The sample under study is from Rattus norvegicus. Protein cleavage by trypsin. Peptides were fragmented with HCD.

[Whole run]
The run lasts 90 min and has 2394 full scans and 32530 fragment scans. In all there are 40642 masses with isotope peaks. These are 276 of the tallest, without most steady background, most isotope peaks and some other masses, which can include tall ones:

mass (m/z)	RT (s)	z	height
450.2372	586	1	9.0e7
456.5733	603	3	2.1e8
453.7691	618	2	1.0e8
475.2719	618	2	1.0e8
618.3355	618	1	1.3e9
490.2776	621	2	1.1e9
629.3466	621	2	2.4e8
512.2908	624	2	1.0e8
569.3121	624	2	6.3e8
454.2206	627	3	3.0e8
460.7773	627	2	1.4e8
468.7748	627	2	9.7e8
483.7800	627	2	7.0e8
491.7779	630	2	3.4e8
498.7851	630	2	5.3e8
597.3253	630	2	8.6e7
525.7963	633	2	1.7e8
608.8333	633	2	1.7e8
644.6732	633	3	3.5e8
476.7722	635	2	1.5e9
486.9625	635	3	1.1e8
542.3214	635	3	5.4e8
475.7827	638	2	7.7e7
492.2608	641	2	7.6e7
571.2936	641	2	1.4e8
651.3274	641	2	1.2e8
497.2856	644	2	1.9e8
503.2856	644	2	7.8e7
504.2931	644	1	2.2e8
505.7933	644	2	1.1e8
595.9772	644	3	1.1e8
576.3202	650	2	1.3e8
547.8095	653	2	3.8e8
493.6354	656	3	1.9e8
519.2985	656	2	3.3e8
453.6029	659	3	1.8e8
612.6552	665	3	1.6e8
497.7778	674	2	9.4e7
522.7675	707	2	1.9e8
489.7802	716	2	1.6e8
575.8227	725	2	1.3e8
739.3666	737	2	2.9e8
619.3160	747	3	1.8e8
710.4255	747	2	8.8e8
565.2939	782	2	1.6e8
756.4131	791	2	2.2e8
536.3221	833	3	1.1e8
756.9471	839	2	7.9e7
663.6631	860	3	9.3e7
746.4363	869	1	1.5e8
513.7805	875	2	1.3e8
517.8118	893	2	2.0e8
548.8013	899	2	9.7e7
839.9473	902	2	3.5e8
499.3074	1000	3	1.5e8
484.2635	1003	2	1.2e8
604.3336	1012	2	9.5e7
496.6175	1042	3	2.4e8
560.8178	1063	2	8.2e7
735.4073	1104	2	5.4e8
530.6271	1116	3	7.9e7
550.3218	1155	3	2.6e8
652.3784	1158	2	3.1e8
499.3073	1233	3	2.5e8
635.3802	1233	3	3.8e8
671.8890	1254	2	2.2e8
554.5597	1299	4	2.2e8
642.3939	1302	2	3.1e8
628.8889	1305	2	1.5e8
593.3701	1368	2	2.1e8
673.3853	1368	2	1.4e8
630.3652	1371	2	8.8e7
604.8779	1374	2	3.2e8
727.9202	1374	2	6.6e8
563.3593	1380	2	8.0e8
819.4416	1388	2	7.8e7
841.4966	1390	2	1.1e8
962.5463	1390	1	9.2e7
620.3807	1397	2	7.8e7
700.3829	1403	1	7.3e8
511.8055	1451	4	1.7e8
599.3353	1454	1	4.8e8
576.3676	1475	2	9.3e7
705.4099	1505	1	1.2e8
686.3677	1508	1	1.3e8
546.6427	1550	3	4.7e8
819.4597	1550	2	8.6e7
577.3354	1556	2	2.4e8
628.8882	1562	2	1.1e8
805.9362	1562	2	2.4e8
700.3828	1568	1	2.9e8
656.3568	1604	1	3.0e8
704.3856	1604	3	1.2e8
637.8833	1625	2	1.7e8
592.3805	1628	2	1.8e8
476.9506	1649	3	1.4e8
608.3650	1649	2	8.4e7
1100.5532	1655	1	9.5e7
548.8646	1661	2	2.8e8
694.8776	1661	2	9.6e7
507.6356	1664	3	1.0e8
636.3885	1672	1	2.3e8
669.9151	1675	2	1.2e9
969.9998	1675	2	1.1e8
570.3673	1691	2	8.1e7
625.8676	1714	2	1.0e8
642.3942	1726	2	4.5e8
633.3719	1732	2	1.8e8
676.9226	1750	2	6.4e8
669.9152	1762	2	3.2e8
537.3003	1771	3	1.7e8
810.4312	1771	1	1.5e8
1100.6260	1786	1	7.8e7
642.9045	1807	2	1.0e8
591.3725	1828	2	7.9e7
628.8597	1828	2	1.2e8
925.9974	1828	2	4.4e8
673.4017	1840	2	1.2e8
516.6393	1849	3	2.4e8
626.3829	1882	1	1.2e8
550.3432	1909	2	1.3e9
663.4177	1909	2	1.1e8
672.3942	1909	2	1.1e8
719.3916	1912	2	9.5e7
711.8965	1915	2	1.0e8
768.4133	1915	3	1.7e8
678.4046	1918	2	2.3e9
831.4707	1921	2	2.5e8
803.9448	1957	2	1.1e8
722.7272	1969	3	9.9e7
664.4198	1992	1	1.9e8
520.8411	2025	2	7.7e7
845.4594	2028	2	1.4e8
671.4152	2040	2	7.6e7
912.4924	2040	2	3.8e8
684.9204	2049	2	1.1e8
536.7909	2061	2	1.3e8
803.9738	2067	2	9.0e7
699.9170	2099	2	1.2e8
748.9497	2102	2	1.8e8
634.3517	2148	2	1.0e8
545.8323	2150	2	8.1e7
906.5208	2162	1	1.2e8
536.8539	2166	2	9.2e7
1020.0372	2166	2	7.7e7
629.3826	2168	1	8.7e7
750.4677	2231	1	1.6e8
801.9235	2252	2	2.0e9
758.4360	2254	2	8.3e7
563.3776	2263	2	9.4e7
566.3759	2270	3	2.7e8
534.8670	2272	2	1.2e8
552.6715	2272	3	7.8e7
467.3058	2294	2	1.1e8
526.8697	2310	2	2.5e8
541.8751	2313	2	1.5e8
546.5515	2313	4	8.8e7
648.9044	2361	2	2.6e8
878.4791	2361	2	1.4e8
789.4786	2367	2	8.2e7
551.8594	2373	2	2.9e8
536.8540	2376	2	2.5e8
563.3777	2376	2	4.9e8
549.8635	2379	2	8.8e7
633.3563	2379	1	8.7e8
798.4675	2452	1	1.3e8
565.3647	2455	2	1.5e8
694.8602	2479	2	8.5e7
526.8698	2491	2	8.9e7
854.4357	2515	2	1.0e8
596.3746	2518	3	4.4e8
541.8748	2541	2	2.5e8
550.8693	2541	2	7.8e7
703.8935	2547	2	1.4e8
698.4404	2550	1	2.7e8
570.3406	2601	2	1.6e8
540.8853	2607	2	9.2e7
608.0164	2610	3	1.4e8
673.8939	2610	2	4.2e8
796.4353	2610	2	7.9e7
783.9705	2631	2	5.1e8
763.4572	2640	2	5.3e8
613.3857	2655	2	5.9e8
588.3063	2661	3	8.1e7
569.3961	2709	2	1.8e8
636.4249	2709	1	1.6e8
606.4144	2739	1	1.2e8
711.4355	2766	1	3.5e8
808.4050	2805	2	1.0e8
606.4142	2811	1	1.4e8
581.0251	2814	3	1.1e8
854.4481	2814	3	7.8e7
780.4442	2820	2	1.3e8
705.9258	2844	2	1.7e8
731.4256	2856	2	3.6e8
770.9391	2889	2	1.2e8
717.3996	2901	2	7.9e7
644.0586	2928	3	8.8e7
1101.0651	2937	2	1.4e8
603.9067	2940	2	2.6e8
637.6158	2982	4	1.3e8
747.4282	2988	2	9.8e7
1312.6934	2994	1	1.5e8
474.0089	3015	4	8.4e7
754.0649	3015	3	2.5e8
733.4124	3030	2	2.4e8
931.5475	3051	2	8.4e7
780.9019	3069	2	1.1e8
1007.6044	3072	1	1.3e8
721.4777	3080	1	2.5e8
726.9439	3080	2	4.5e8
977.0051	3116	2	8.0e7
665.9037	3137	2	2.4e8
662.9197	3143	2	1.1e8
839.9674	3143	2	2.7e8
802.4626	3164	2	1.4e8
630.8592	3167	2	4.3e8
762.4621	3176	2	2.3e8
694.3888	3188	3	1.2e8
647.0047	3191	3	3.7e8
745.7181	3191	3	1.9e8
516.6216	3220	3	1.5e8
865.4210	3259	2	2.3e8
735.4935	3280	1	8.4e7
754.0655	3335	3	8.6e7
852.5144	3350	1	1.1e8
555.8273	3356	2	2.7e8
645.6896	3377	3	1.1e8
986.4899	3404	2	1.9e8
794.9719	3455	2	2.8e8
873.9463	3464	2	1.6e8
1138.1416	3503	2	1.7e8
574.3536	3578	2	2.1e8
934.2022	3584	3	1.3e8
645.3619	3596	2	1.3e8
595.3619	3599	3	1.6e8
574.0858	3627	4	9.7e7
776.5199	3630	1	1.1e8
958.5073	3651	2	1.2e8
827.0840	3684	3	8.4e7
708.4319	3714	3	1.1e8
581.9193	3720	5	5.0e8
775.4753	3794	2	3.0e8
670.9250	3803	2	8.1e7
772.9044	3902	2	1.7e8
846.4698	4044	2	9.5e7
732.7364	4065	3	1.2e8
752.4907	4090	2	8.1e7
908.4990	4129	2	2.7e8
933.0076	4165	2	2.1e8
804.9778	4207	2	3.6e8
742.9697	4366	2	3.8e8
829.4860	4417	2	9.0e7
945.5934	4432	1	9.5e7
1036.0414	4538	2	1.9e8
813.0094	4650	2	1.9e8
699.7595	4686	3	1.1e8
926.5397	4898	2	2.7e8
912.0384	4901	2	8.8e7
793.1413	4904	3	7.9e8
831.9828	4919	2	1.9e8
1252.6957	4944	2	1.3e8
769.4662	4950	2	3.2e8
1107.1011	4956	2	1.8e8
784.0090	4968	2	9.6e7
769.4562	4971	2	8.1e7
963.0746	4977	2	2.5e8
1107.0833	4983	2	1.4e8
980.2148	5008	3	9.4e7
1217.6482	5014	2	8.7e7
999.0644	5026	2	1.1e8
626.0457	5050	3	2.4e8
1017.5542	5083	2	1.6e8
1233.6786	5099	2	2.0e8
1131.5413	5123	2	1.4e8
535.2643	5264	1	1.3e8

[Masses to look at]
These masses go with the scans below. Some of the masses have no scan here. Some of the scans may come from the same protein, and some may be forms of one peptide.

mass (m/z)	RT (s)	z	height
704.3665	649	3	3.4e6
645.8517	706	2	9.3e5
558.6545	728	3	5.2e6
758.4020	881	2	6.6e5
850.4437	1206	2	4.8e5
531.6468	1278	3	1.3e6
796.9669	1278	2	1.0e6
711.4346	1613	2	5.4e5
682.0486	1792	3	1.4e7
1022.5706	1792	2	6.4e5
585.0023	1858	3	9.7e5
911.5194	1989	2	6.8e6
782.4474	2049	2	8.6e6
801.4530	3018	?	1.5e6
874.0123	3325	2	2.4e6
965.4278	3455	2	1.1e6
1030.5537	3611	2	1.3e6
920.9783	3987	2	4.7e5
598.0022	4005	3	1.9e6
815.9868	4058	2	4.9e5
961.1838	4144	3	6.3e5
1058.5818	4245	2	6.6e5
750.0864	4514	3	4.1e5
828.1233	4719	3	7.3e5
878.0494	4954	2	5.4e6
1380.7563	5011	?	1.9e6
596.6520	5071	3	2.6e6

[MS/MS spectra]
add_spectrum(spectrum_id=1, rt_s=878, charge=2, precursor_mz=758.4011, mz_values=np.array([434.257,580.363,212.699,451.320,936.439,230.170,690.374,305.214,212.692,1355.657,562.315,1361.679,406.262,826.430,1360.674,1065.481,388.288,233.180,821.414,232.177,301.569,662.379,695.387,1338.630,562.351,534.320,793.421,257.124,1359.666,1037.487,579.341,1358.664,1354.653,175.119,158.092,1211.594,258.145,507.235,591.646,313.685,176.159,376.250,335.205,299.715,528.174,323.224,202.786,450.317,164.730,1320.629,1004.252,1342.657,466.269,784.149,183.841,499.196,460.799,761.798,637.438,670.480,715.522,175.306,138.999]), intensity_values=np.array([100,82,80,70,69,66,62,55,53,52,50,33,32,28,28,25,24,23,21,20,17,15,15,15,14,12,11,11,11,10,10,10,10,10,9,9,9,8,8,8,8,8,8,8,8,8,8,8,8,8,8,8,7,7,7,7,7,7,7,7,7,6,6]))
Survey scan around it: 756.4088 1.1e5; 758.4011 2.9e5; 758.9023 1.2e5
Identified fragments: 257.12 int. QQ; 305.21 intact tag; 406.26 a(1); 434.26 b(1); 451.32 y(1); 534.32 a(2); 562.32 b(2); 562.35 y(2)-18; 580.36 y(2); 662.38 a(3); 690.37 b(3); 695.39 y(3); 793.42 a(4); 821.41 b(4); 826.43 y(4); 936.44 b(5); 1037.49 a(6); 1065.48 b(6)
Possible peptides:
  (tmtpro)-EQQMDEK(tmtpro) (almost certain, 99%)

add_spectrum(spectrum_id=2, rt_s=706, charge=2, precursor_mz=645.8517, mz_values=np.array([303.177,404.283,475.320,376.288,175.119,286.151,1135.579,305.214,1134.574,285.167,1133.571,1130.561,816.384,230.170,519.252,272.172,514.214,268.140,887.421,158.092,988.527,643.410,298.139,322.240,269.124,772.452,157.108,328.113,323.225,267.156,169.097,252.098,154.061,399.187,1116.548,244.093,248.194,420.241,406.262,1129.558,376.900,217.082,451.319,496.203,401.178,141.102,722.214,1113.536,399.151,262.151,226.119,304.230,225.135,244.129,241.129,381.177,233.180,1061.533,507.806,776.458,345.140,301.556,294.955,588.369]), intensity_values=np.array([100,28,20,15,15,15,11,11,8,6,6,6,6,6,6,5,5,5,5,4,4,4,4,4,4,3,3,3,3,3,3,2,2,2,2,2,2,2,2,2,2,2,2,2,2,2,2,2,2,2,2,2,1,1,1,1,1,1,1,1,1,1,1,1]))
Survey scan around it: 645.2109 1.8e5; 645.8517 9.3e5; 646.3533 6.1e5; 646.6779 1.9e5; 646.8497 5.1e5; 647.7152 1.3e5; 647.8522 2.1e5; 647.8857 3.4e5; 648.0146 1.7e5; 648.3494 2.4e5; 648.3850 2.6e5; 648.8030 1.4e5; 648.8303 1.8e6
Identified fragments: 141.10 int. AP-28; 157.11 y(1)-18; 158.09 y(1)-17; 169.10 int. AP; 175.12 y(1); 217.08 int. TD; 244.09 int. DQ; 285.17 y(2)-18; 286.15 y(2)-17; 298.14 int. PAE; 303.18 y(2); 305.21 intact tag; 345.14 int. TDQ; 376.29 a(1); 399.19 int. PAET; 401.18 y(3)-17; 404.28 b(1); 475.32 b(2); 514.21 int. PAETD; 519.25 y(4); 643.41 b(4); 772.45 b(5); 816.38 y(7); 887.42 y(8); 988.53 b(7)
Possible peptides:
  (tmtpro)-VAPAETDQR (almost certain, 99%)

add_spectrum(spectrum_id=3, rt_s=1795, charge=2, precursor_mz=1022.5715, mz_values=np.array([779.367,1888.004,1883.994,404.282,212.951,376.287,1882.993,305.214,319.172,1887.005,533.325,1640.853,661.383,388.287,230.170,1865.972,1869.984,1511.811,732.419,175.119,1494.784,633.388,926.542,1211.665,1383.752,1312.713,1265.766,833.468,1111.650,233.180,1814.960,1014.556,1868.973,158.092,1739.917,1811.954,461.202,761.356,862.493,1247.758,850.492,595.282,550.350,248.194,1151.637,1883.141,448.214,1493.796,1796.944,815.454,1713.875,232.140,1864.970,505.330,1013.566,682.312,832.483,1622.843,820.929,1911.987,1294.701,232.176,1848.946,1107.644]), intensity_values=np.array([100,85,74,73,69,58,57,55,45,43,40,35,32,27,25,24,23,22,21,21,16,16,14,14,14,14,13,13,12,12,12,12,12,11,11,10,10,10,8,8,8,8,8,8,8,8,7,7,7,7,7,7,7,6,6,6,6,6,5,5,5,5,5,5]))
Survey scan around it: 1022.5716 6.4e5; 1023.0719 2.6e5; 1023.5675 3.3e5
Identified fragments: 158.09 y(1)-17; 175.12 y(1); 232.14 y(2); 305.21 intact tag; 319.17 y(3); 376.29 a(1); 404.28 b(1); 448.21 y(4); 461.20 int. PSFE; 505.33 a(2); 533.33 b(2); 595.28 y(5); 633.39 b(6)^2; 661.38 b(3); 682.31 y(6); 732.42 b(4); 761.36 y(7)-18; 779.37 y(7); 815.45 b(5)-18; 820.93 y(12)^2; 833.47 b(5); 1013.57 parent-18^2; 1211.67 y(8); 1247.76 b(6)-18; 1265.77 b(6); 1294.70 y(9)-18; 1312.71 y(9); 1383.75 y(10); 1493.80 y(11)-18; 1494.78 y(11)-17; 1511.81 y(11); 1622.84 y(12)-18; 1640.85 y(12)
Possible peptides:
  (tmtpro)-VEQATK(tmtpro)PSFESGR (almost certain, 99%)

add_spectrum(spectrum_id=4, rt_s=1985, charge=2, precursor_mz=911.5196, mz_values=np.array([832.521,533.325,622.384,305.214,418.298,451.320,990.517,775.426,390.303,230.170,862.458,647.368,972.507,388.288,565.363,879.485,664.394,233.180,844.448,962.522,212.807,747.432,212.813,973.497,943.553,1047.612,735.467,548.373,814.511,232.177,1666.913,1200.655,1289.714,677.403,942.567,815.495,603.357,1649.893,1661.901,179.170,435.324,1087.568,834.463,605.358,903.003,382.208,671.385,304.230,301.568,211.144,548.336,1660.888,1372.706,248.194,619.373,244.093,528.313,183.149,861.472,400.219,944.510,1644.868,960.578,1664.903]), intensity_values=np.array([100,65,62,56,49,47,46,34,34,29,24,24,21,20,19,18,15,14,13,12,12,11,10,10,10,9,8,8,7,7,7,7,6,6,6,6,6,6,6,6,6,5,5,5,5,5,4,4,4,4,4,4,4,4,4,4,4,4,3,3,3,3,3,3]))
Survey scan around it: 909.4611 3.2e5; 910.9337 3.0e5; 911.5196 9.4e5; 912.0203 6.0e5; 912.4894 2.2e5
Identified fragments: 183.15 int. PL-28; 211.14 int. PL; 305.21 intact tag; 382.21 int. PLGN; 390.30 a(1); 418.30 b(1); 451.32 y(1); 533.33 b(2); 548.34 y(2)-17; 565.36 y(2); 605.36 y(3)-17; 619.37 a(3); 622.38 y(3); 647.37 b(3); 735.47 y(4); 747.43 a(4); 775.43 b(4); 815.50 y(5)-17; 832.52 y(5); 834.46 a(5); 844.45 b(5)-18; 862.46 b(5); 903.00 parent-17^2; 943.55 y(6)-17; 960.58 y(6); 962.52 a(6); 972.51 b(6)-18; 973.50 b(6)-17; 990.52 b(6); 1047.61 y(7); 1087.57 b(7); 1200.66 b(8); 1289.71 y(9)
Possible peptides:
  (tmtpro)-IDNQSQPLGNK(tmtpro) (almost certain, 99%)

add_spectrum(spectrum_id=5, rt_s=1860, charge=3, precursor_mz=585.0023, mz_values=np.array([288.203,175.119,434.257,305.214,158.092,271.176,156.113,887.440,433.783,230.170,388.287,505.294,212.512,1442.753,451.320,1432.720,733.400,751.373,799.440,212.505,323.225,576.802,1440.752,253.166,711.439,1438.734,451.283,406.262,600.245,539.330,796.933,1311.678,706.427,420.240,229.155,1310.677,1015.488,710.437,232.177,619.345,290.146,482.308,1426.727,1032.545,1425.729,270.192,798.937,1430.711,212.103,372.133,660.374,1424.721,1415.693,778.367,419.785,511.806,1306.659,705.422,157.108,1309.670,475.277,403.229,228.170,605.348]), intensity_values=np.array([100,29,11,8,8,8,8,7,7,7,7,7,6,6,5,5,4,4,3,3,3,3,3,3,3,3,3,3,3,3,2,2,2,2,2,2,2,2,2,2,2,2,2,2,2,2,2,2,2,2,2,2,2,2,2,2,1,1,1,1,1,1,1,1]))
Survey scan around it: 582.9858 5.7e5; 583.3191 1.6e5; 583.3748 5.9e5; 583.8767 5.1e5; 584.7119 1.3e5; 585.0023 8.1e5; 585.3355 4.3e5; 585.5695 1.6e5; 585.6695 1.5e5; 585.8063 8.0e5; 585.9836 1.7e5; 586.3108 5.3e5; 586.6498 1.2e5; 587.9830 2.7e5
Identified fragments: 157.11 y(1)-18; 158.09 y(1)-17; 175.12 y(1); 212.10 int. PN; 270.19 y(2)-18; 271.18 y(2)-17; 288.20 y(2); 305.21 intact tag; 372.13 int. PNC(cam); 403.23 y(3); 406.26 a(1); 433.78 b(2)^2; 434.26 b(1); 482.31 b(3)^2; 539.33 b(4)^2; 600.25 int. PNC(cam)LD; 619.35 b(5)^2; 660.37 y(8)^2; 733.40 b(7)^2; 887.44 y(7)
Possible peptides:
  (tmtpro)-EK(tmtpro)PNC(cam)LDLR (almost certain, 99%)

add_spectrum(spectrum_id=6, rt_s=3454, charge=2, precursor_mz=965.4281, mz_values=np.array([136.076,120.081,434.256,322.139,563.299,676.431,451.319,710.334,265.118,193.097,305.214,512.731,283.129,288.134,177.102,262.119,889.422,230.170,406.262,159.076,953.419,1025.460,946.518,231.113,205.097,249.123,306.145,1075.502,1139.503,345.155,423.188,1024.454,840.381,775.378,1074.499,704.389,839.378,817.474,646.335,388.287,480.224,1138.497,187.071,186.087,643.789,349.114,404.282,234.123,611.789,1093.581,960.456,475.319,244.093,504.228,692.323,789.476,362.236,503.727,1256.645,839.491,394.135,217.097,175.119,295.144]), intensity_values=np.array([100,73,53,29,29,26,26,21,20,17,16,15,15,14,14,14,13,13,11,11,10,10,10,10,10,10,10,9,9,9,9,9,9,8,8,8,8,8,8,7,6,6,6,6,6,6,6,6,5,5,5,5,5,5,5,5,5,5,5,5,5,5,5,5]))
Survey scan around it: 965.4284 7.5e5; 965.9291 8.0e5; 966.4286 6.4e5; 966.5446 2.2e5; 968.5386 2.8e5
Identified fragments: 120.08 imm. F; 136.08 imm. Y; 159.08 int. TG; 177.10 int. FG-28; 186.09 int. NA; 205.10 int. FG; 231.11 int. FT-18; 234.12 int. NF-28; 244.09 int. EN; 249.12 int. FT; 262.12 int. NF; 265.12 y(2)-18; 283.13 y(2); 288.13 int. GFT-18; 305.21 intact tag; 306.15 int. GFT; 322.14 y(3)-18; 406.26 a(1); 423.19 y(4)-18; 434.26 b(1); 563.30 b(2); 646.34 b(3)-64; 692.32 b(3)-18; 710.33 b(3); 775.38 b(4)-64; 839.38 b(4); 840.38 b(4) M+1; 889.42 b(5)-64; 953.42 b(5); 960.46 b(6)-64; 1024.45 b(6); 1025.46 b(6) M+1; 1074.50 b(7)-64; 1075.50 b(7)-64 M+1; 1138.50 b(7)
Possible peptides:
  (tmtpro)-EEM(ox)ENANFGFTGYT (almost certain, 99%)

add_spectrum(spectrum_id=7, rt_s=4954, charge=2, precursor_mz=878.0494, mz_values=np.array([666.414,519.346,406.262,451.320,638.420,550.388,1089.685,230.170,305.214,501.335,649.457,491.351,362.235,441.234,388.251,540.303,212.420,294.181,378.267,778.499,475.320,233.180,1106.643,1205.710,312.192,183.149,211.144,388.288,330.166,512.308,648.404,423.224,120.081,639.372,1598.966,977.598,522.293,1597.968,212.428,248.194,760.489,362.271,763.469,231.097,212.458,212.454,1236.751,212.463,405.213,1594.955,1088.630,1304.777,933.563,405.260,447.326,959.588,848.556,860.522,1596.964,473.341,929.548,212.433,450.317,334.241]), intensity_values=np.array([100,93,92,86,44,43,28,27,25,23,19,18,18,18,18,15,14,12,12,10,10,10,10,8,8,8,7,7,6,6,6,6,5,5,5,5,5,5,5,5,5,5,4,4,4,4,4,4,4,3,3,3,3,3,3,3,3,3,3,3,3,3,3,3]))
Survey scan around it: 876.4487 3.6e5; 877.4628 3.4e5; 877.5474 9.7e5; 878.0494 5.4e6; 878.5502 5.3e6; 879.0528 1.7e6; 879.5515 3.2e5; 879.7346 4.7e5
Identified fragments: 120.08 imm. F; 183.15 int. PL-28; 211.14 int. PL; 231.10 int. TE; 294.18 int. PLT-18; 305.21 intact tag; 312.19 int. PLT; 330.17 int. TEV; 378.27 a(1); 406.26 b(1); 441.23 int. PLTE; 451.32 y(1); 491.35 a(2); 501.34 b(2)-18; 519.35 b(2); 540.30 int. PLTEV; 550.39 y(2); 638.42 a(3); 639.37 int. PLTEVV; 648.40 b(3)-18; 649.46 y(3); 666.41 b(3); 760.49 y(4)-18; 763.47 b(4); 778.50 y(4); 959.59 b(6)-18; 977.60 b(6); 1088.63 b(7)-18; 1089.69 y(7); 1106.64 b(7); 1205.71 b(8); 1236.75 y(8); 1304.78 b(9)
Possible peptides:
  (tmtpro)-TLFPLTEVVK(tmtpro) (almost certain, 99%)

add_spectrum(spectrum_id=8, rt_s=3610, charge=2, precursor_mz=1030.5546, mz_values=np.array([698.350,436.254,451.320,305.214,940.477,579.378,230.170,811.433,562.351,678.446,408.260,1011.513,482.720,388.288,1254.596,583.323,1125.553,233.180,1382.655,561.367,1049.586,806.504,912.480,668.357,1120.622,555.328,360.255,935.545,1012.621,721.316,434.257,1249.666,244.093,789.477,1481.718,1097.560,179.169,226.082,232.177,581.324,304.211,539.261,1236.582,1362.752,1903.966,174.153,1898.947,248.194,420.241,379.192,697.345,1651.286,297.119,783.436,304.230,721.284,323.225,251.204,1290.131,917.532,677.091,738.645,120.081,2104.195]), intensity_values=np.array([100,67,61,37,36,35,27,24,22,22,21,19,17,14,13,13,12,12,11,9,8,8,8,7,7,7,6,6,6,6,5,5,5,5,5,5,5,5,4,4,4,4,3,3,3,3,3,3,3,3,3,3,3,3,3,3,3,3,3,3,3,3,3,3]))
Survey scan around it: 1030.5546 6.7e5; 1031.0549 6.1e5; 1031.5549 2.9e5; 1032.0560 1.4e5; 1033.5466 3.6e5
Identified fragments: 120.08 imm. F; 226.08 int. NE-18; 244.09 int. NE; 305.21 intact tag; 408.26 a(1); 436.25 b(1); 451.32 y(1); 555.33 a(2); 561.37 y(2)-18; 562.35 y(2)-17; 579.38 y(2); 583.32 b(2); 678.45 y(3); 698.35 b(3); 783.44 a(4); 789.48 y(4)-17; 806.50 y(4); 811.43 b(4); 912.48 a(5); 917.53 y(5)-18; 935.55 y(5); 940.48 b(5); 1011.51 b(6); 1049.59 y(6); 1097.56 a(7); 1120.62 y(7); 1125.55 b(7); 1236.58 b(8)-18; 1249.67 y(8); 1254.60 b(8); 1362.75 y(9); 1382.66 b(9); 1481.72 b(10)
Possible peptides:
  (tmtpro)-MFDLEANEQVQK(tmtpro) (almost certain, 99%)

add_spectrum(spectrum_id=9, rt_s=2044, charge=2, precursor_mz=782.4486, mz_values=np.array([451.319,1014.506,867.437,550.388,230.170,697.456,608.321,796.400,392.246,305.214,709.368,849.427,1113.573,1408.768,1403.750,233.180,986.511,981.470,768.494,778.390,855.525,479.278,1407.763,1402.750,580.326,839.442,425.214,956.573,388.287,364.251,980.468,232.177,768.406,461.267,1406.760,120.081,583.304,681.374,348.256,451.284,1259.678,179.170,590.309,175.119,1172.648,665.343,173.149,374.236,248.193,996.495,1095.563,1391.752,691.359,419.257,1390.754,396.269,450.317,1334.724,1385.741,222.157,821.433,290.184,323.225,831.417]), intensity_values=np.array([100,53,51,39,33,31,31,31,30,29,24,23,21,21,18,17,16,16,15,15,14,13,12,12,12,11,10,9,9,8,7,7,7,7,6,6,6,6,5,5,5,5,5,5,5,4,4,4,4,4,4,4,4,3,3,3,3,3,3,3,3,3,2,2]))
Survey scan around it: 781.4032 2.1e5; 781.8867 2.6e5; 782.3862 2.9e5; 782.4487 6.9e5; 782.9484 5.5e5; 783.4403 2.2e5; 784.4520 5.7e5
Identified fragments: 120.08 imm. F; 305.21 intact tag; 364.25 a(1); 392.25 b(1); 419.26 y(5)-18^2; 451.28 a(2); 451.32 y(1); 461.27 b(2)-18; 479.28 b(2); 550.39 y(2); 580.33 a(3); 590.31 b(3)-18; 608.32 b(3); 681.37 a(4); 691.36 b(4)-18; 697.46 y(3); 709.37 b(4); 768.41 a(5); 768.49 y(4); 778.39 b(5)-18; 796.40 b(5); 839.44 a(6); 849.43 b(6)-18; 855.53 y(5); 867.44 b(6); 956.57 y(6); 986.51 a(7); 996.50 b(7)-18; 1014.51 b(7); 1095.56 b(8)-18; 1113.57 b(8); 1172.65 y(8)
Possible peptides:
  (tmtpro)-SSETSAFVK(tmtpro) (almost certain, 99%)

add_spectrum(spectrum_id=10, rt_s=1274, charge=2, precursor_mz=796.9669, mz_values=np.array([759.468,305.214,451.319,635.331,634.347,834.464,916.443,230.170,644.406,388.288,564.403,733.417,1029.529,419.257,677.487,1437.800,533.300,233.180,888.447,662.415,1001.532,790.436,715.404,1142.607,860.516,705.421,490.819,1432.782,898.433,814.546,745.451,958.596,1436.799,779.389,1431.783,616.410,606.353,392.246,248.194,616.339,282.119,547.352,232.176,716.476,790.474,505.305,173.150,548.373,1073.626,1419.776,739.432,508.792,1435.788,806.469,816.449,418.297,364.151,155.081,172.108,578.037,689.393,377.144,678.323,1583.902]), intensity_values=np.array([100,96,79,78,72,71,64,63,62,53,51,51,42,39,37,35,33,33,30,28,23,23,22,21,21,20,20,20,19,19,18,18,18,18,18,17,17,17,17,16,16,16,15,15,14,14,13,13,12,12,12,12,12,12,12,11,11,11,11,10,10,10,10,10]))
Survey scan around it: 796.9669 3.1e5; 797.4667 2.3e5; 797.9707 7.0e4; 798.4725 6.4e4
Identified fragments: 282.12 int. GSH; 305.21 intact tag; 392.25 b(1); 451.32 y(1); 564.40 y(2); 635.33 b(3); 677.49 y(3); 779.39 b(5); 814.55 y(4); 888.45 a(6); 898.43 b(6)-18; 916.44 b(6); 958.60 y(6); 1001.53 a(7); 1029.53 b(7); 1073.63 y(7); 1142.61 b(8)
Possible peptides:
  (tmtpro)-SQDGSHLLK(tmtpro) (almost certain, 99%)

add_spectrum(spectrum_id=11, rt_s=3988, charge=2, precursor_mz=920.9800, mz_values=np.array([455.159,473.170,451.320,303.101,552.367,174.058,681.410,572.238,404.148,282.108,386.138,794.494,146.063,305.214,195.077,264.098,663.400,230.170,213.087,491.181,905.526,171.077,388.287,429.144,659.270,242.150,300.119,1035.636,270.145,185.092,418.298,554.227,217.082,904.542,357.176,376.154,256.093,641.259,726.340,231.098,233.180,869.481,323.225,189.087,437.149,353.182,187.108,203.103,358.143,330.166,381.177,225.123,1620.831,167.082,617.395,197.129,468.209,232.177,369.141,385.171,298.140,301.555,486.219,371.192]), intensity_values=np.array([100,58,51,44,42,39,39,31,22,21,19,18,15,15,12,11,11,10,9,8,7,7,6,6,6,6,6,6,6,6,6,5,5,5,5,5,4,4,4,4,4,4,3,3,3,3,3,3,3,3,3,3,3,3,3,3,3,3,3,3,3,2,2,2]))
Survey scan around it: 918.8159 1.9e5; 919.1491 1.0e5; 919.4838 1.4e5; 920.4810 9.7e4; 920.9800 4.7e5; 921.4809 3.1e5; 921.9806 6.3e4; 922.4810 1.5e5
Identified fragments: 146.06 a(1); 171.08 int. TS-18; 174.06 b(1); 187.11 int. SV; 189.09 int. TS; 203.10 int. ET-28; 213.09 int. ET-18; 217.08 int. SE; 231.10 int. ET; 242.15 int. IQ; 303.10 b(2); 305.21 intact tag; 330.17 int. SEI; 353.18 int. EIQ-18; 371.19 int. EIQ; 376.15 a(3); 386.14 b(3)-18; 404.15 b(3); 451.32 y(1); 473.17 b(4)-18; 491.18 b(4); 552.37 y(2); 572.24 b(5)-18; 659.27 b(6)-18; 663.40 y(3)-18; 681.41 y(3); 794.49 y(4); 904.54 y(5)-18; 905.53 y(5)-17; 1035.64 y(6)
Possible peptides:
  (ac)-METSVSEIQIETK(tmtpro) (almost certain, 99%)

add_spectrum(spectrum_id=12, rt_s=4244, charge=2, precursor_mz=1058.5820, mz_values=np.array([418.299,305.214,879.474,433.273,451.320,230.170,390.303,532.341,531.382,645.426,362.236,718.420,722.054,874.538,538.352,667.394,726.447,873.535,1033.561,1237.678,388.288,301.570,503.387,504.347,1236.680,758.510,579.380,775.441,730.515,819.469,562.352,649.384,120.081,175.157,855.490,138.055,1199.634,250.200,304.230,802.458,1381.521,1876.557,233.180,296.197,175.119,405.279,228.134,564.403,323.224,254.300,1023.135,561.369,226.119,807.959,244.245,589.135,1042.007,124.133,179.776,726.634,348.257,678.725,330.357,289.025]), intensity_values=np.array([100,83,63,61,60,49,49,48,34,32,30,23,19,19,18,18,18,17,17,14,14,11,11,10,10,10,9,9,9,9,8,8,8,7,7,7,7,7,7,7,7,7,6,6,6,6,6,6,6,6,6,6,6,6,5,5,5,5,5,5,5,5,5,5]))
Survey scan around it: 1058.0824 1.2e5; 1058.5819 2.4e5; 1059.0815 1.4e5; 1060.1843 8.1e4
Identified fragments: 120.08 imm. F; 305.21 intact tag; 362.24 b(1); 405.28 a(2); 433.27 b(2); 451.32 y(1); 504.35 a(3); 532.34 b(3); 561.37 y(2)-18; 562.35 y(2)-17; 579.38 y(2); 718.42 b(4); 726.45 y(3); 819.47 b(5); 855.49 y(4); 1033.56 b(7)
Possible peptides:
  (tmtpro)-GAVWTVDEVEFQK(tmtpro) (almost certain, 99%)

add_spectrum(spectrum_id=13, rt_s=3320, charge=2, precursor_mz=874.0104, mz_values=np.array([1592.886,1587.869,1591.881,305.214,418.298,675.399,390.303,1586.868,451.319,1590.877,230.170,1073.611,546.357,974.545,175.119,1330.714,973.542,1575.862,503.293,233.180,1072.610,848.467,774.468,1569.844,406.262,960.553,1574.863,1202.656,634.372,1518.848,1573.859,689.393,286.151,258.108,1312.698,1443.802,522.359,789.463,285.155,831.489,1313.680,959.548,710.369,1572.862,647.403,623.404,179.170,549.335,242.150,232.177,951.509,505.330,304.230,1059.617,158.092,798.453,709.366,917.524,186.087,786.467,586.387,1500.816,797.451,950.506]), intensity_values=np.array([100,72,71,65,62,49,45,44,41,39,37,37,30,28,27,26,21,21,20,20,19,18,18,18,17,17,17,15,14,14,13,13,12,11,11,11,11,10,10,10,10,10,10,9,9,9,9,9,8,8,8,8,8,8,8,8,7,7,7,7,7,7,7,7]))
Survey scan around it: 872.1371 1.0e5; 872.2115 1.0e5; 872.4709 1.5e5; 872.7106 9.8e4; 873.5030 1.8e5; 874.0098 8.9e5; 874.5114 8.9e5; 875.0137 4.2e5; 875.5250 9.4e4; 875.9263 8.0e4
Identified fragments: 158.09 y(1)-17; 175.12 y(1); 285.16 int. VGQ; 286.15 y(2)-17; 305.21 intact tag; 390.30 a(1); 418.30 b(1); 503.29 y(4); 546.36 b(2); 647.40 a(3); 675.40 b(3); 689.39 y(6); 774.47 b(4); 831.49 b(5); 959.55 b(6); 973.54 y(9); 1072.61 y(10)
Possible peptides:
  (tmtpro)-LQEVGQVSVSLQR (highly likely, 90%)

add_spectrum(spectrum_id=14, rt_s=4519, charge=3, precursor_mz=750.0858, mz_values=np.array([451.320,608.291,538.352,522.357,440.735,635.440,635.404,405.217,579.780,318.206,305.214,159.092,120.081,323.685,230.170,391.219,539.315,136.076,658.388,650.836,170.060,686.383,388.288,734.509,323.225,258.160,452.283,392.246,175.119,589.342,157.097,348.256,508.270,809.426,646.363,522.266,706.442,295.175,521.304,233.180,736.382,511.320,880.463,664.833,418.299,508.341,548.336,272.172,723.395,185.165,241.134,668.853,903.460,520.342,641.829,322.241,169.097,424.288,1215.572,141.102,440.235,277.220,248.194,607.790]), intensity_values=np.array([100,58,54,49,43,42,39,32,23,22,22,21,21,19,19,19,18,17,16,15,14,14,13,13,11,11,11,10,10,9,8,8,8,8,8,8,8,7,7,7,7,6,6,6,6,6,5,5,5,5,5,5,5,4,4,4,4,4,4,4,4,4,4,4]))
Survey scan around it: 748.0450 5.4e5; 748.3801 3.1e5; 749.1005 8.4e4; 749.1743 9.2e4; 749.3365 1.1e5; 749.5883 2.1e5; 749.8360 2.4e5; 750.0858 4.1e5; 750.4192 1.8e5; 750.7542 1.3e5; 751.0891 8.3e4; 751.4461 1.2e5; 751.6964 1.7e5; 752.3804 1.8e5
Identified fragments: 120.08 imm. F; 136.08 imm. Y; 159.09 imm. W; 295.18 b(2)^2; 305.21 intact tag; 323.69 b(3)^2; 405.22 b(4)^2; 424.29 a(1); 440.74 b(5)^2; 451.32 y(1); 452.28 b(1); 522.27 b(6)^2; 522.36 y(2); 579.78 b(7)^2; 589.34 b(2); 608.29 b(8)^2; 635.44 y(3); 646.36 b(3); 664.83 b(9)^2; 734.51 y(4); 809.43 b(4); 880.46 b(5); 1215.57 b(8)
Possible peptides:
  (tmtpro)-FHGYAYDGIWVIAK(tmtpro) (almost certain, 99%)

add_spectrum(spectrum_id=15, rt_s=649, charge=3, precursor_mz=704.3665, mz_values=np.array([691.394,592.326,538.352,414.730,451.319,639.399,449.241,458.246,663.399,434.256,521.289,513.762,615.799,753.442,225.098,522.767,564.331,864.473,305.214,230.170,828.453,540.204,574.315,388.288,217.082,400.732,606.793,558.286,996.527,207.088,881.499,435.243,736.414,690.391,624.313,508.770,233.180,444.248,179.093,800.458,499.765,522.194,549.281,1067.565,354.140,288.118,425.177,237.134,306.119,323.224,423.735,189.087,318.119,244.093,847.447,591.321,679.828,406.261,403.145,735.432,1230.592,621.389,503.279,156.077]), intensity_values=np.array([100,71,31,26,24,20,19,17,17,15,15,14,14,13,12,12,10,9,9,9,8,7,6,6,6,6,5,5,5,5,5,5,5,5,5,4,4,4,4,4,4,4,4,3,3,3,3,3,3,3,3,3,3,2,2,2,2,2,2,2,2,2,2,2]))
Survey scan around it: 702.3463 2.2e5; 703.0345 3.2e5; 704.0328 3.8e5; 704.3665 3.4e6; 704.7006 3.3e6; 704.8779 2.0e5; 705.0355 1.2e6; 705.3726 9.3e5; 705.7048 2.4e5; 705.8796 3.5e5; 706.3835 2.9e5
Identified fragments: 189.09 int. TS; 207.09 int. HS-18; 217.08 int. SE; 225.10 int. HS; 237.13 int. VH; 244.09 int. DQ; 288.12 int. SEA; 305.21 intact tag; 354.14 int. HSE; 403.15 int. SEAD; 406.26 a(1); 414.73 b(5)^2; 425.18 int. HSEA; 434.26 b(1); 449.24 b(6)-18^2; 451.32 y(1); 458.25 b(6)^2; 503.28 b(2)-18; 513.76 b(7)-18^2; 521.29 b(2); 522.77 b(7)^2; 538.35 y(2); 549.28 b(8)-18^2; 558.29 b(8)^2; 564.33 a(3); 574.32 b(3)-18; 592.33 b(3); 606.79 b(9)-18^2; 615.80 b(9)^2; 621.39 y(3)-18; 639.40 y(3); 663.40 a(4); 679.83 b(10)^2; 691.39 b(4); 735.43 y(4)-18; 736.41 y(4)-17; 753.44 y(4); 800.46 a(5); 828.45 b(5); 864.47 y(5)-17; 881.50 y(5); 996.53 y(6); 1067.57 y(7); 1230.59 b(9)
Possible peptides:
  (tmtpro)-ESAVHSEADQNTSK(tmtpro) (almost certain, 99%)

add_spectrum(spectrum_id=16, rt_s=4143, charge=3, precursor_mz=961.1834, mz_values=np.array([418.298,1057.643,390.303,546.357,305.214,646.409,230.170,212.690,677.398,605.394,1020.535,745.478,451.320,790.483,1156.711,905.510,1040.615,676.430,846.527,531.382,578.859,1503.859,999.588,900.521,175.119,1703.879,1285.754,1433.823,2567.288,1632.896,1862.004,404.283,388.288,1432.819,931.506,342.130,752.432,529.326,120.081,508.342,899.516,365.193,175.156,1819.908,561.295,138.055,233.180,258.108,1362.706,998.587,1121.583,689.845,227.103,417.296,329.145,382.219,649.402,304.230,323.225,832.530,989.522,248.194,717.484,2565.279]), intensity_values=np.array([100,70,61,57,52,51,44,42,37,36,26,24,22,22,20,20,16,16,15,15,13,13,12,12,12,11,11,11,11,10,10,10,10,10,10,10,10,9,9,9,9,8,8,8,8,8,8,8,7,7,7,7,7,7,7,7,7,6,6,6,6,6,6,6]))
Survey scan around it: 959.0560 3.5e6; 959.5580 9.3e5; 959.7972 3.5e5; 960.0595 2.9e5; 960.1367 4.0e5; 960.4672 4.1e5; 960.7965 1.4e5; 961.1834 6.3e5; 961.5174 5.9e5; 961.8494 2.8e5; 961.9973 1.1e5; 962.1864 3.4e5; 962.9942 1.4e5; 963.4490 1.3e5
Identified fragments: 120.08 imm. F; 258.11 int. QE; 305.21 intact tag; 329.15 int. QEA; 382.22 int. PQR; 390.30 a(1); 418.30 b(1); 451.32 y(1); 508.34 y(2); 529.33 y(7)^2; 546.36 b(2); 578.86 y(8)^2; 605.39 y(3); 649.40 a(3); 676.43 y(4); 677.40 b(3); 752.43 y(11)^2; 790.48 b(4); 832.53 y(5); 905.51 b(5); 931.51 y(14)^2; 1020.54 b(6); 1040.62 y(7)-17; 1057.64 y(7); 1121.58 b(7); 1156.71 y(8); 1285.75 y(9); 1432.82 y(10); 1433.82 y(10) M+1; 1503.86 y(11); 1632.90 y(12); 1862.00 y(14)
Possible peptides:
  (tmtpro)-IQMLDDTQEAFEVPQRAPGK(tmtpro) (almost certain, 99%)

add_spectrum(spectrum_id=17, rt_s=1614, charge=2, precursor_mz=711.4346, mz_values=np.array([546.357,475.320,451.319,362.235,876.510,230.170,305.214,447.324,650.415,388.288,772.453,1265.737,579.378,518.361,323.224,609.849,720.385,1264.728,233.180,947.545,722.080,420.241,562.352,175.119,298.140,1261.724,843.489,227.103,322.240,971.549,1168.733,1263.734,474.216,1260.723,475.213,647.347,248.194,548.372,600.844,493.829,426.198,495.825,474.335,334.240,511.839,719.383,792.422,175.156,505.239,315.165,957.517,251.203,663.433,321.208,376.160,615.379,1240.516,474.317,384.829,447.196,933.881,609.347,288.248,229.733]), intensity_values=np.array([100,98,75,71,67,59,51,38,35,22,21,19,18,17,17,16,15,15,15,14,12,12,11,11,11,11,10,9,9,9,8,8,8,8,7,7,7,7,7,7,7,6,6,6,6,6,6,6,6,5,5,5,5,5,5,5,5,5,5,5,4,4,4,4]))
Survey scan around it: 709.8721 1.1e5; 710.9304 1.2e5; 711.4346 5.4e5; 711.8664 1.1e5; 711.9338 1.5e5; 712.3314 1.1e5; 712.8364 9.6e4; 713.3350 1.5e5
Identified fragments: 227.10 int. PE; 298.14 int. APE; 305.21 intact tag; 334.24 a(1); 362.24 b(1); 426.20 int. PEAQ; 447.32 a(2); 451.32 y(1); 475.32 b(2); 518.36 a(3); 546.36 b(3); 562.35 y(2)-17; 579.38 y(2); 650.42 y(3); 772.45 b(5); 843.49 b(6); 876.51 y(5); 947.55 y(6); 971.55 b(7)
Possible peptides:
  (tmtpro)-GLAPEAQK(tmtpro) (almost certain, 99%)

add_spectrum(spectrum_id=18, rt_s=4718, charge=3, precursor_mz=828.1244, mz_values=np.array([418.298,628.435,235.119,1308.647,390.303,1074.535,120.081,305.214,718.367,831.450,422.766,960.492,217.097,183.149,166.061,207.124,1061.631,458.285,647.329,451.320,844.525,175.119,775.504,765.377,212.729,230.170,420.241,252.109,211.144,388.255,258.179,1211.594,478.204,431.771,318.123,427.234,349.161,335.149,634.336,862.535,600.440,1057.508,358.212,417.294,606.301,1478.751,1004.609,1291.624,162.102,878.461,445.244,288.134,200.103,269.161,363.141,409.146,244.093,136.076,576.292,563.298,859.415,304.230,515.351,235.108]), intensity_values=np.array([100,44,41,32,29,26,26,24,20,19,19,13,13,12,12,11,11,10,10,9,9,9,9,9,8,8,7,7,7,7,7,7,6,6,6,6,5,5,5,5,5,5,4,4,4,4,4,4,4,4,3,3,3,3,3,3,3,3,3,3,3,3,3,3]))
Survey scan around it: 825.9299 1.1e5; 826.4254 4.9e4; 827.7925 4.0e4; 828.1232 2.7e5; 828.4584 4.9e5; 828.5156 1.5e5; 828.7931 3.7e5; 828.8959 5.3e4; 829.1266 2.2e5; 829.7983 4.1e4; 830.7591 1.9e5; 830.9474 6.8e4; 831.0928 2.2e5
Identified fragments: 120.08 imm. F; 175.12 y(1); 183.15 int. PI-28; 200.10 int. AQ; 207.12 int. PH-28; 211.14 int. PI; 217.10 int. FS-18; 235.11 int. FS; 235.12 int. PH; 244.09 int. NE; 252.11 int. HN; 305.21 intact tag; 318.12 y(2)-17; 335.15 y(2); 349.16 int. PHN; 358.21 int. PIF; 390.30 a(1); 418.30 b(1); 445.24 int. PIFS; 478.20 int. PHNE; 515.35 b(2); 576.29 y(4); 600.44 a(3); 606.30 y(10)^2; 628.44 b(3); 647.33 y(5); 718.37 y(6); 775.50 b(4); 831.45 y(7); 844.53 b(5)-18; 862.54 b(5); 960.49 y(8); 1004.61 b(7); 1057.51 y(9)-17; 1061.63 b(8); 1074.54 y(9); 1211.59 y(10); 1291.62 y(11)-17; 1308.65 y(11); 1478.75 y(13)
Possible peptides:
  (tmtpro)-IPIFSAAGLPHNEIAAQIC(cam)R (almost certain, 99%)

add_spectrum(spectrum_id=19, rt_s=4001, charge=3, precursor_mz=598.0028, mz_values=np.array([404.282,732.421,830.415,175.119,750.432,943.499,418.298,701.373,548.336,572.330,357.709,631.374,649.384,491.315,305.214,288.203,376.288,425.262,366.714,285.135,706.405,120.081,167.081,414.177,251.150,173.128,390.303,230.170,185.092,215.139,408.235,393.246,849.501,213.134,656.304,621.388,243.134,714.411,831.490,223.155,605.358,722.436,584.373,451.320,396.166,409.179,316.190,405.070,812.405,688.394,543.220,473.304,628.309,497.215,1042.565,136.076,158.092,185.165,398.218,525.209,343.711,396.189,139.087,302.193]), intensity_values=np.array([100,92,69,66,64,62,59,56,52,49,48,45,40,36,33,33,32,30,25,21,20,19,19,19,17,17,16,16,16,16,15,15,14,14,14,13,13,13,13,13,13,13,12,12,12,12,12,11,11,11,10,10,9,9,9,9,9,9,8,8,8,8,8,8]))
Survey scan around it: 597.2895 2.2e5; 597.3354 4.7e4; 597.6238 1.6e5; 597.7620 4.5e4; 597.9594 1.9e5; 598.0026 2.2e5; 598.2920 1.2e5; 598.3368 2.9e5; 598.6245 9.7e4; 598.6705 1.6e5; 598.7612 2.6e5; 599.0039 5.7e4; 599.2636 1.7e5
Identified fragments: 120.08 imm. F; 158.09 y(1)-17; 175.12 y(1); 213.13 y(3)^2; 215.14 int. LE-28; 223.16 int. HI-28; 243.13 int. LE; 251.15 int. HI; 285.14 int. FH; 288.20 y(2); 305.21 intact tag; 376.29 a(1); 396.17 int. EFH-18; 398.22 int. FHI; 404.28 b(1); 408.24 y(3)-17; 414.18 int. EFH; 425.26 y(3); 473.30 b(2)-18; 491.32 b(2); 543.22 int. EEFH; 548.34 b(3); 572.33 y(4); 621.39 a(4); 631.37 b(4)-18; 649.38 b(4); 701.37 y(5); 722.44 a(5); 732.42 b(5)-18; 750.43 b(5); 812.41 y(6)-18; 830.42 y(6); 831.49 b(6)-18; 849.50 b(6); 943.50 y(7); 1042.57 y(8)
Possible peptides:
  (tmtpro)-VSGTTVLEEFHIR (almost certain, 99%)

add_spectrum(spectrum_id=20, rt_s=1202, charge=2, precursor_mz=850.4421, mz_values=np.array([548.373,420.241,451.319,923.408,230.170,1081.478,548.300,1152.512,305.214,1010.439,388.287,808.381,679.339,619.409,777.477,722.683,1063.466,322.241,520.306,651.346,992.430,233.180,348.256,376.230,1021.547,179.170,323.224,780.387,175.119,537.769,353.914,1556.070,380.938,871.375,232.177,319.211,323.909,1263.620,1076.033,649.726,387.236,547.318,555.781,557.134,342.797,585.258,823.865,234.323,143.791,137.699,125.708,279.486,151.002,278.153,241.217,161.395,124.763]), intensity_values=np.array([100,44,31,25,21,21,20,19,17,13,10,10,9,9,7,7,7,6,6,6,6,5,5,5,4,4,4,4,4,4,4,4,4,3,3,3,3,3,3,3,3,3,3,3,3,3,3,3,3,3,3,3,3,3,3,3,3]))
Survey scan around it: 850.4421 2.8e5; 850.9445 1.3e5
Identified fragments: 305.21 intact tag; 420.24 b(1); 451.32 y(1); 520.31 a(2); 548.30 b(2); 548.37 y(2); 619.41 y(3); 651.35 a(3); 679.34 b(3); 777.48 y(5); 780.39 a(4); 808.38 b(4); 923.41 b(5); 992.43 b(6)-18; 1010.44 b(6); 1021.55 y(7); 1063.47 b(7)-18; 1081.48 b(7); 1152.51 b(8); 1263.62 y(9)-17
Possible peptides:
  (tmtpro)-DQMEDSAAPK(tmtpro) (almost certain, 99%)

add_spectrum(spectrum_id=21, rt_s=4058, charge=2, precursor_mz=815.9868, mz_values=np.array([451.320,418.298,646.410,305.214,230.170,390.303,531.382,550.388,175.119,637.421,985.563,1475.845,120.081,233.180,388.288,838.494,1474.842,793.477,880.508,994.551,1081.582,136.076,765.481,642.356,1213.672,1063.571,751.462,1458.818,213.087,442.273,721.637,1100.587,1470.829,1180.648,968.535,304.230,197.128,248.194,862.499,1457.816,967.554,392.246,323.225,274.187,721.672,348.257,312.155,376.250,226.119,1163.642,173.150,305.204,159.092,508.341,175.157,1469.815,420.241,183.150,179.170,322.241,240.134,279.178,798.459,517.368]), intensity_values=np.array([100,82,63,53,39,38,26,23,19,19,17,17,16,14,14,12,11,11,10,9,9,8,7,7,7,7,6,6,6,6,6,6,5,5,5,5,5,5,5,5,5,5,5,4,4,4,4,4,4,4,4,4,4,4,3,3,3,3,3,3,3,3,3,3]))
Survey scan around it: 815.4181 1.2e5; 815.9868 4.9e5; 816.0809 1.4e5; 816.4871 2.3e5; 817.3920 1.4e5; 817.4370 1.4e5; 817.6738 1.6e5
Identified fragments: 120.08 imm. F; 305.21 intact tag; 390.30 a(1); 418.30 b(1); 451.32 y(1); 531.38 b(2); 550.39 y(2); 637.42 y(3); 646.41 b(3); 751.46 y(4); 765.48 a(4); 793.48 b(4); 838.49 y(5); 862.50 b(5)-18; 880.51 b(5); 967.55 y(6)-18; 968.54 y(6)-17; 985.56 y(6); 994.55 b(6); 1063.57 b(7)-18; 1081.58 b(7); 1100.59 y(7); 1180.65 b(8); 1213.67 y(8)
Possible peptides:
  (tmtpro)-LLDFSNSVK(tmtpro) (almost certain, 99%)

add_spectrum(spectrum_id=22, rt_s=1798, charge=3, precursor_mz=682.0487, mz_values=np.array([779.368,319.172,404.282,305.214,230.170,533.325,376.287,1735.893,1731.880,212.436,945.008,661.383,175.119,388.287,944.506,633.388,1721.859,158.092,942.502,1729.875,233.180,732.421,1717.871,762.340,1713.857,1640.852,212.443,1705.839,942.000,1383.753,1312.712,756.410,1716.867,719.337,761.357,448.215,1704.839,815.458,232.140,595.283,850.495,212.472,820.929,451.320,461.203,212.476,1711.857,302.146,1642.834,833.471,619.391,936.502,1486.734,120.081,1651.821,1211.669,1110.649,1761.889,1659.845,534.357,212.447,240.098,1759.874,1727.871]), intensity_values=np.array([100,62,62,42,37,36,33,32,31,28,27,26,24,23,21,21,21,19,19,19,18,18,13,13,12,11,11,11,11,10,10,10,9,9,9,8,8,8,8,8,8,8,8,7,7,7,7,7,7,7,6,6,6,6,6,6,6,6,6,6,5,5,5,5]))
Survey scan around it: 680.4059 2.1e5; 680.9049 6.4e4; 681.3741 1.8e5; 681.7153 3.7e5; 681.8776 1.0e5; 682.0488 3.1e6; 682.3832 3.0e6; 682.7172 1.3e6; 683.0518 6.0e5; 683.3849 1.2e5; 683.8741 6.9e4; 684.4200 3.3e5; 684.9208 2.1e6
The same neutral mass as scan 3, at another charge and at about the same time. Shared peaks include scan 3's y(4), y(5), y(7), y(8), y(9), y(10), y(12) and y(12)^2.
Identified fragments: 120.08 imm. F; 158.09 y(1)-17; 175.12 y(1); 232.14 y(2); 302.15 y(3)-17; 305.21 intact tag; 319.17 y(3); 376.29 a(1); 404.28 b(1); 448.22 y(4); 461.20 int. PSFE; 533.33 b(2); 534.36 int. TK(tmtpro); 595.28 y(5); 633.39 b(6)^2; 661.38 b(3); 732.42 b(4); 756.41 y(11)^2; 761.36 y(7)-18; 762.34 y(7)-17; 779.37 y(7); 815.46 b(5)-18; 820.93 y(12)^2; 833.47 b(5); 1211.67 y(8); 1312.71 y(9); 1383.75 y(10); 1640.85 y(12)
Possible peptides:
  (tmtpro)-VEQATK(tmtpro)PSFESGR (almost certain, 99%)

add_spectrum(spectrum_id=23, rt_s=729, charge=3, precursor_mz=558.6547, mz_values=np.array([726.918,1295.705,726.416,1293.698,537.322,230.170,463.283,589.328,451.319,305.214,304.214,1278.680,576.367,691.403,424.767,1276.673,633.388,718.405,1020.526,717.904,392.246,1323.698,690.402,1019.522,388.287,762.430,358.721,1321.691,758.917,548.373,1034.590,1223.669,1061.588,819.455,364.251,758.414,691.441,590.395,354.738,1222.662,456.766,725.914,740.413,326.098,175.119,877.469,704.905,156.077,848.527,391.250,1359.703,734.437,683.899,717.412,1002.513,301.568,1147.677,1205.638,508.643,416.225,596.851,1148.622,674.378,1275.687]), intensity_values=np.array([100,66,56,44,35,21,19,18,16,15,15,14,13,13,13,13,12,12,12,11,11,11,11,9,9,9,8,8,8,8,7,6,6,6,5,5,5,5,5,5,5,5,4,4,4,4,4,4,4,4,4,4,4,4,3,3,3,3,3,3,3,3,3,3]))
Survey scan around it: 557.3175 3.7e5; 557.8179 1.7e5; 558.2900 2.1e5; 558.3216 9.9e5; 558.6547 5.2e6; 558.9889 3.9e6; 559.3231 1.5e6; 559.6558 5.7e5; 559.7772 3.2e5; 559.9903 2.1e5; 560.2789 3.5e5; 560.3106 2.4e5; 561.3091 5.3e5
Identified fragments: 304.21 y(2)^2; 305.21 intact tag; 354.74 y(3)^2; 364.25 a(1); 392.25 b(1); 424.77 y(5)-64^2; 451.32 y(1); 456.77 y(5)^2; 463.28 b(2); 537.32 parent-64^3; 548.37 a(3); 576.37 b(3); 590.40 y(2)-17; 633.39 b(4); 691.44 y(3)-17; 734.44 a(5); 762.43 b(5); 819.46 b(6); 848.53 y(5)-64; 1034.59 y(7)-64; 1147.68 y(8)-64
Possible peptides:
  (tmtpro)-SAIGEGM(ox)TRK(tmtpro) (almost certain, 99%)

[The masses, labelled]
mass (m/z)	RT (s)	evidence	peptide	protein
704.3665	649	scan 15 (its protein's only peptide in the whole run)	(tmtpro)-ESAVHSEADQNTSK(tmtpro)	Nemf (rests on one peptide)
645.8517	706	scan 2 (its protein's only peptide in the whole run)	(tmtpro)-VAPAETDQR	Satb2 (rests on one peptide)
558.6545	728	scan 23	(tmtpro)-SAIGEGM(ox)TRK(tmtpro)	Atp6v1b2
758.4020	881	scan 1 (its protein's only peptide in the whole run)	(tmtpro)-EQQMDEK(tmtpro)	Rbsn (rests on one peptide)
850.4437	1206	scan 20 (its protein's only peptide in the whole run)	(tmtpro)-DQMEDSAAPK(tmtpro)	Larp4 (rests on one peptide)
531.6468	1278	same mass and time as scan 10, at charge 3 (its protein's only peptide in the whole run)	(tmtpro)-SQDGSHLLK(tmtpro)	Bckdk (rests on one peptide)
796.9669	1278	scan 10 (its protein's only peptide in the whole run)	(tmtpro)-SQDGSHLLK(tmtpro)	Bckdk (rests on one peptide)
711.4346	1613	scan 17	(tmtpro)-GLAPEAQK(tmtpro)	Mlip
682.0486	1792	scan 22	(tmtpro)-VEQATK(tmtpro)PSFESGR	Rbmx (or a close relative)
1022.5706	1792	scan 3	(tmtpro)-VEQATK(tmtpro)PSFESGR	Rbmx (or a close relative)
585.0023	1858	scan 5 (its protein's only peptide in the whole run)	(tmtpro)-EK(tmtpro)PNC(cam)LDLR	Gfra2 (rests on one peptide)
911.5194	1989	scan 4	(tmtpro)-IDNQSQPLGNK(tmtpro)	Tmod1
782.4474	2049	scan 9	(tmtpro)-SSETSAFVK(tmtpro)	Scpep1
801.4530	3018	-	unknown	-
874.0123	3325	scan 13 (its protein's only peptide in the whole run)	(tmtpro)-LQEVGQVSVSLQR	Itgav (rests on one peptide)
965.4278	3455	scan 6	(tmtpro)-EEM(ox)ENANFGFTGYT	NADH dehydrogenase [ubiquinone] 1 alpha subcomplex subunit 13 (A6KAA4)
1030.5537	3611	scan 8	(tmtpro)-MFDLEANEQVQK(tmtpro)	Dpp6
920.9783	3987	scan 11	(ac)-METSVSEIQIETK(tmtpro)	Akap5
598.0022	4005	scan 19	(tmtpro)-VSGTTVLEEFHIR	Mlip
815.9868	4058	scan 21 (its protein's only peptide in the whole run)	(tmtpro)-LLDFSNSVK(tmtpro)	Pls3 (rests on one peptide)
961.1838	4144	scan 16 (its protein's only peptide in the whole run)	(tmtpro)-IQMLDDTQEAFEVPQRAPGK(tmtpro)	Farp1 (rests on one peptide)
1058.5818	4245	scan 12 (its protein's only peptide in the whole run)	(tmtpro)-GAVWTVDEVEFQK(tmtpro)	Foxp1 (rests on one peptide)
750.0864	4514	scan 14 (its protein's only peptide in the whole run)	(tmtpro)-FHGYAYDGIWVIAK(tmtpro)	Gabbr2 (rests on one peptide)
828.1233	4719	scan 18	(tmtpro)-IPIFSAAGLPHNEIAAQIC(cam)R	Atp6v1b2
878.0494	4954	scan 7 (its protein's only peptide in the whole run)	(tmtpro)-TLFPLTEVVK(tmtpro)	Xrcc5 (rests on one peptide)
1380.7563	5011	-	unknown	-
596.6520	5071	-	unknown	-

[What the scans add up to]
- Scans 17 and 19: 2 peptides of Muscular LMNA-interacting protein (Mlip, A0A096MK47). These scans cover residues 232-244 and 302-309 of its 966 residues.
- Scans 18 and 23: 2 peptides of V-type proton ATPase subunit B, brain isoform (Atp6v1b2, P62815). These scans cover residues 189-208 and 404-413 of its 511 residues.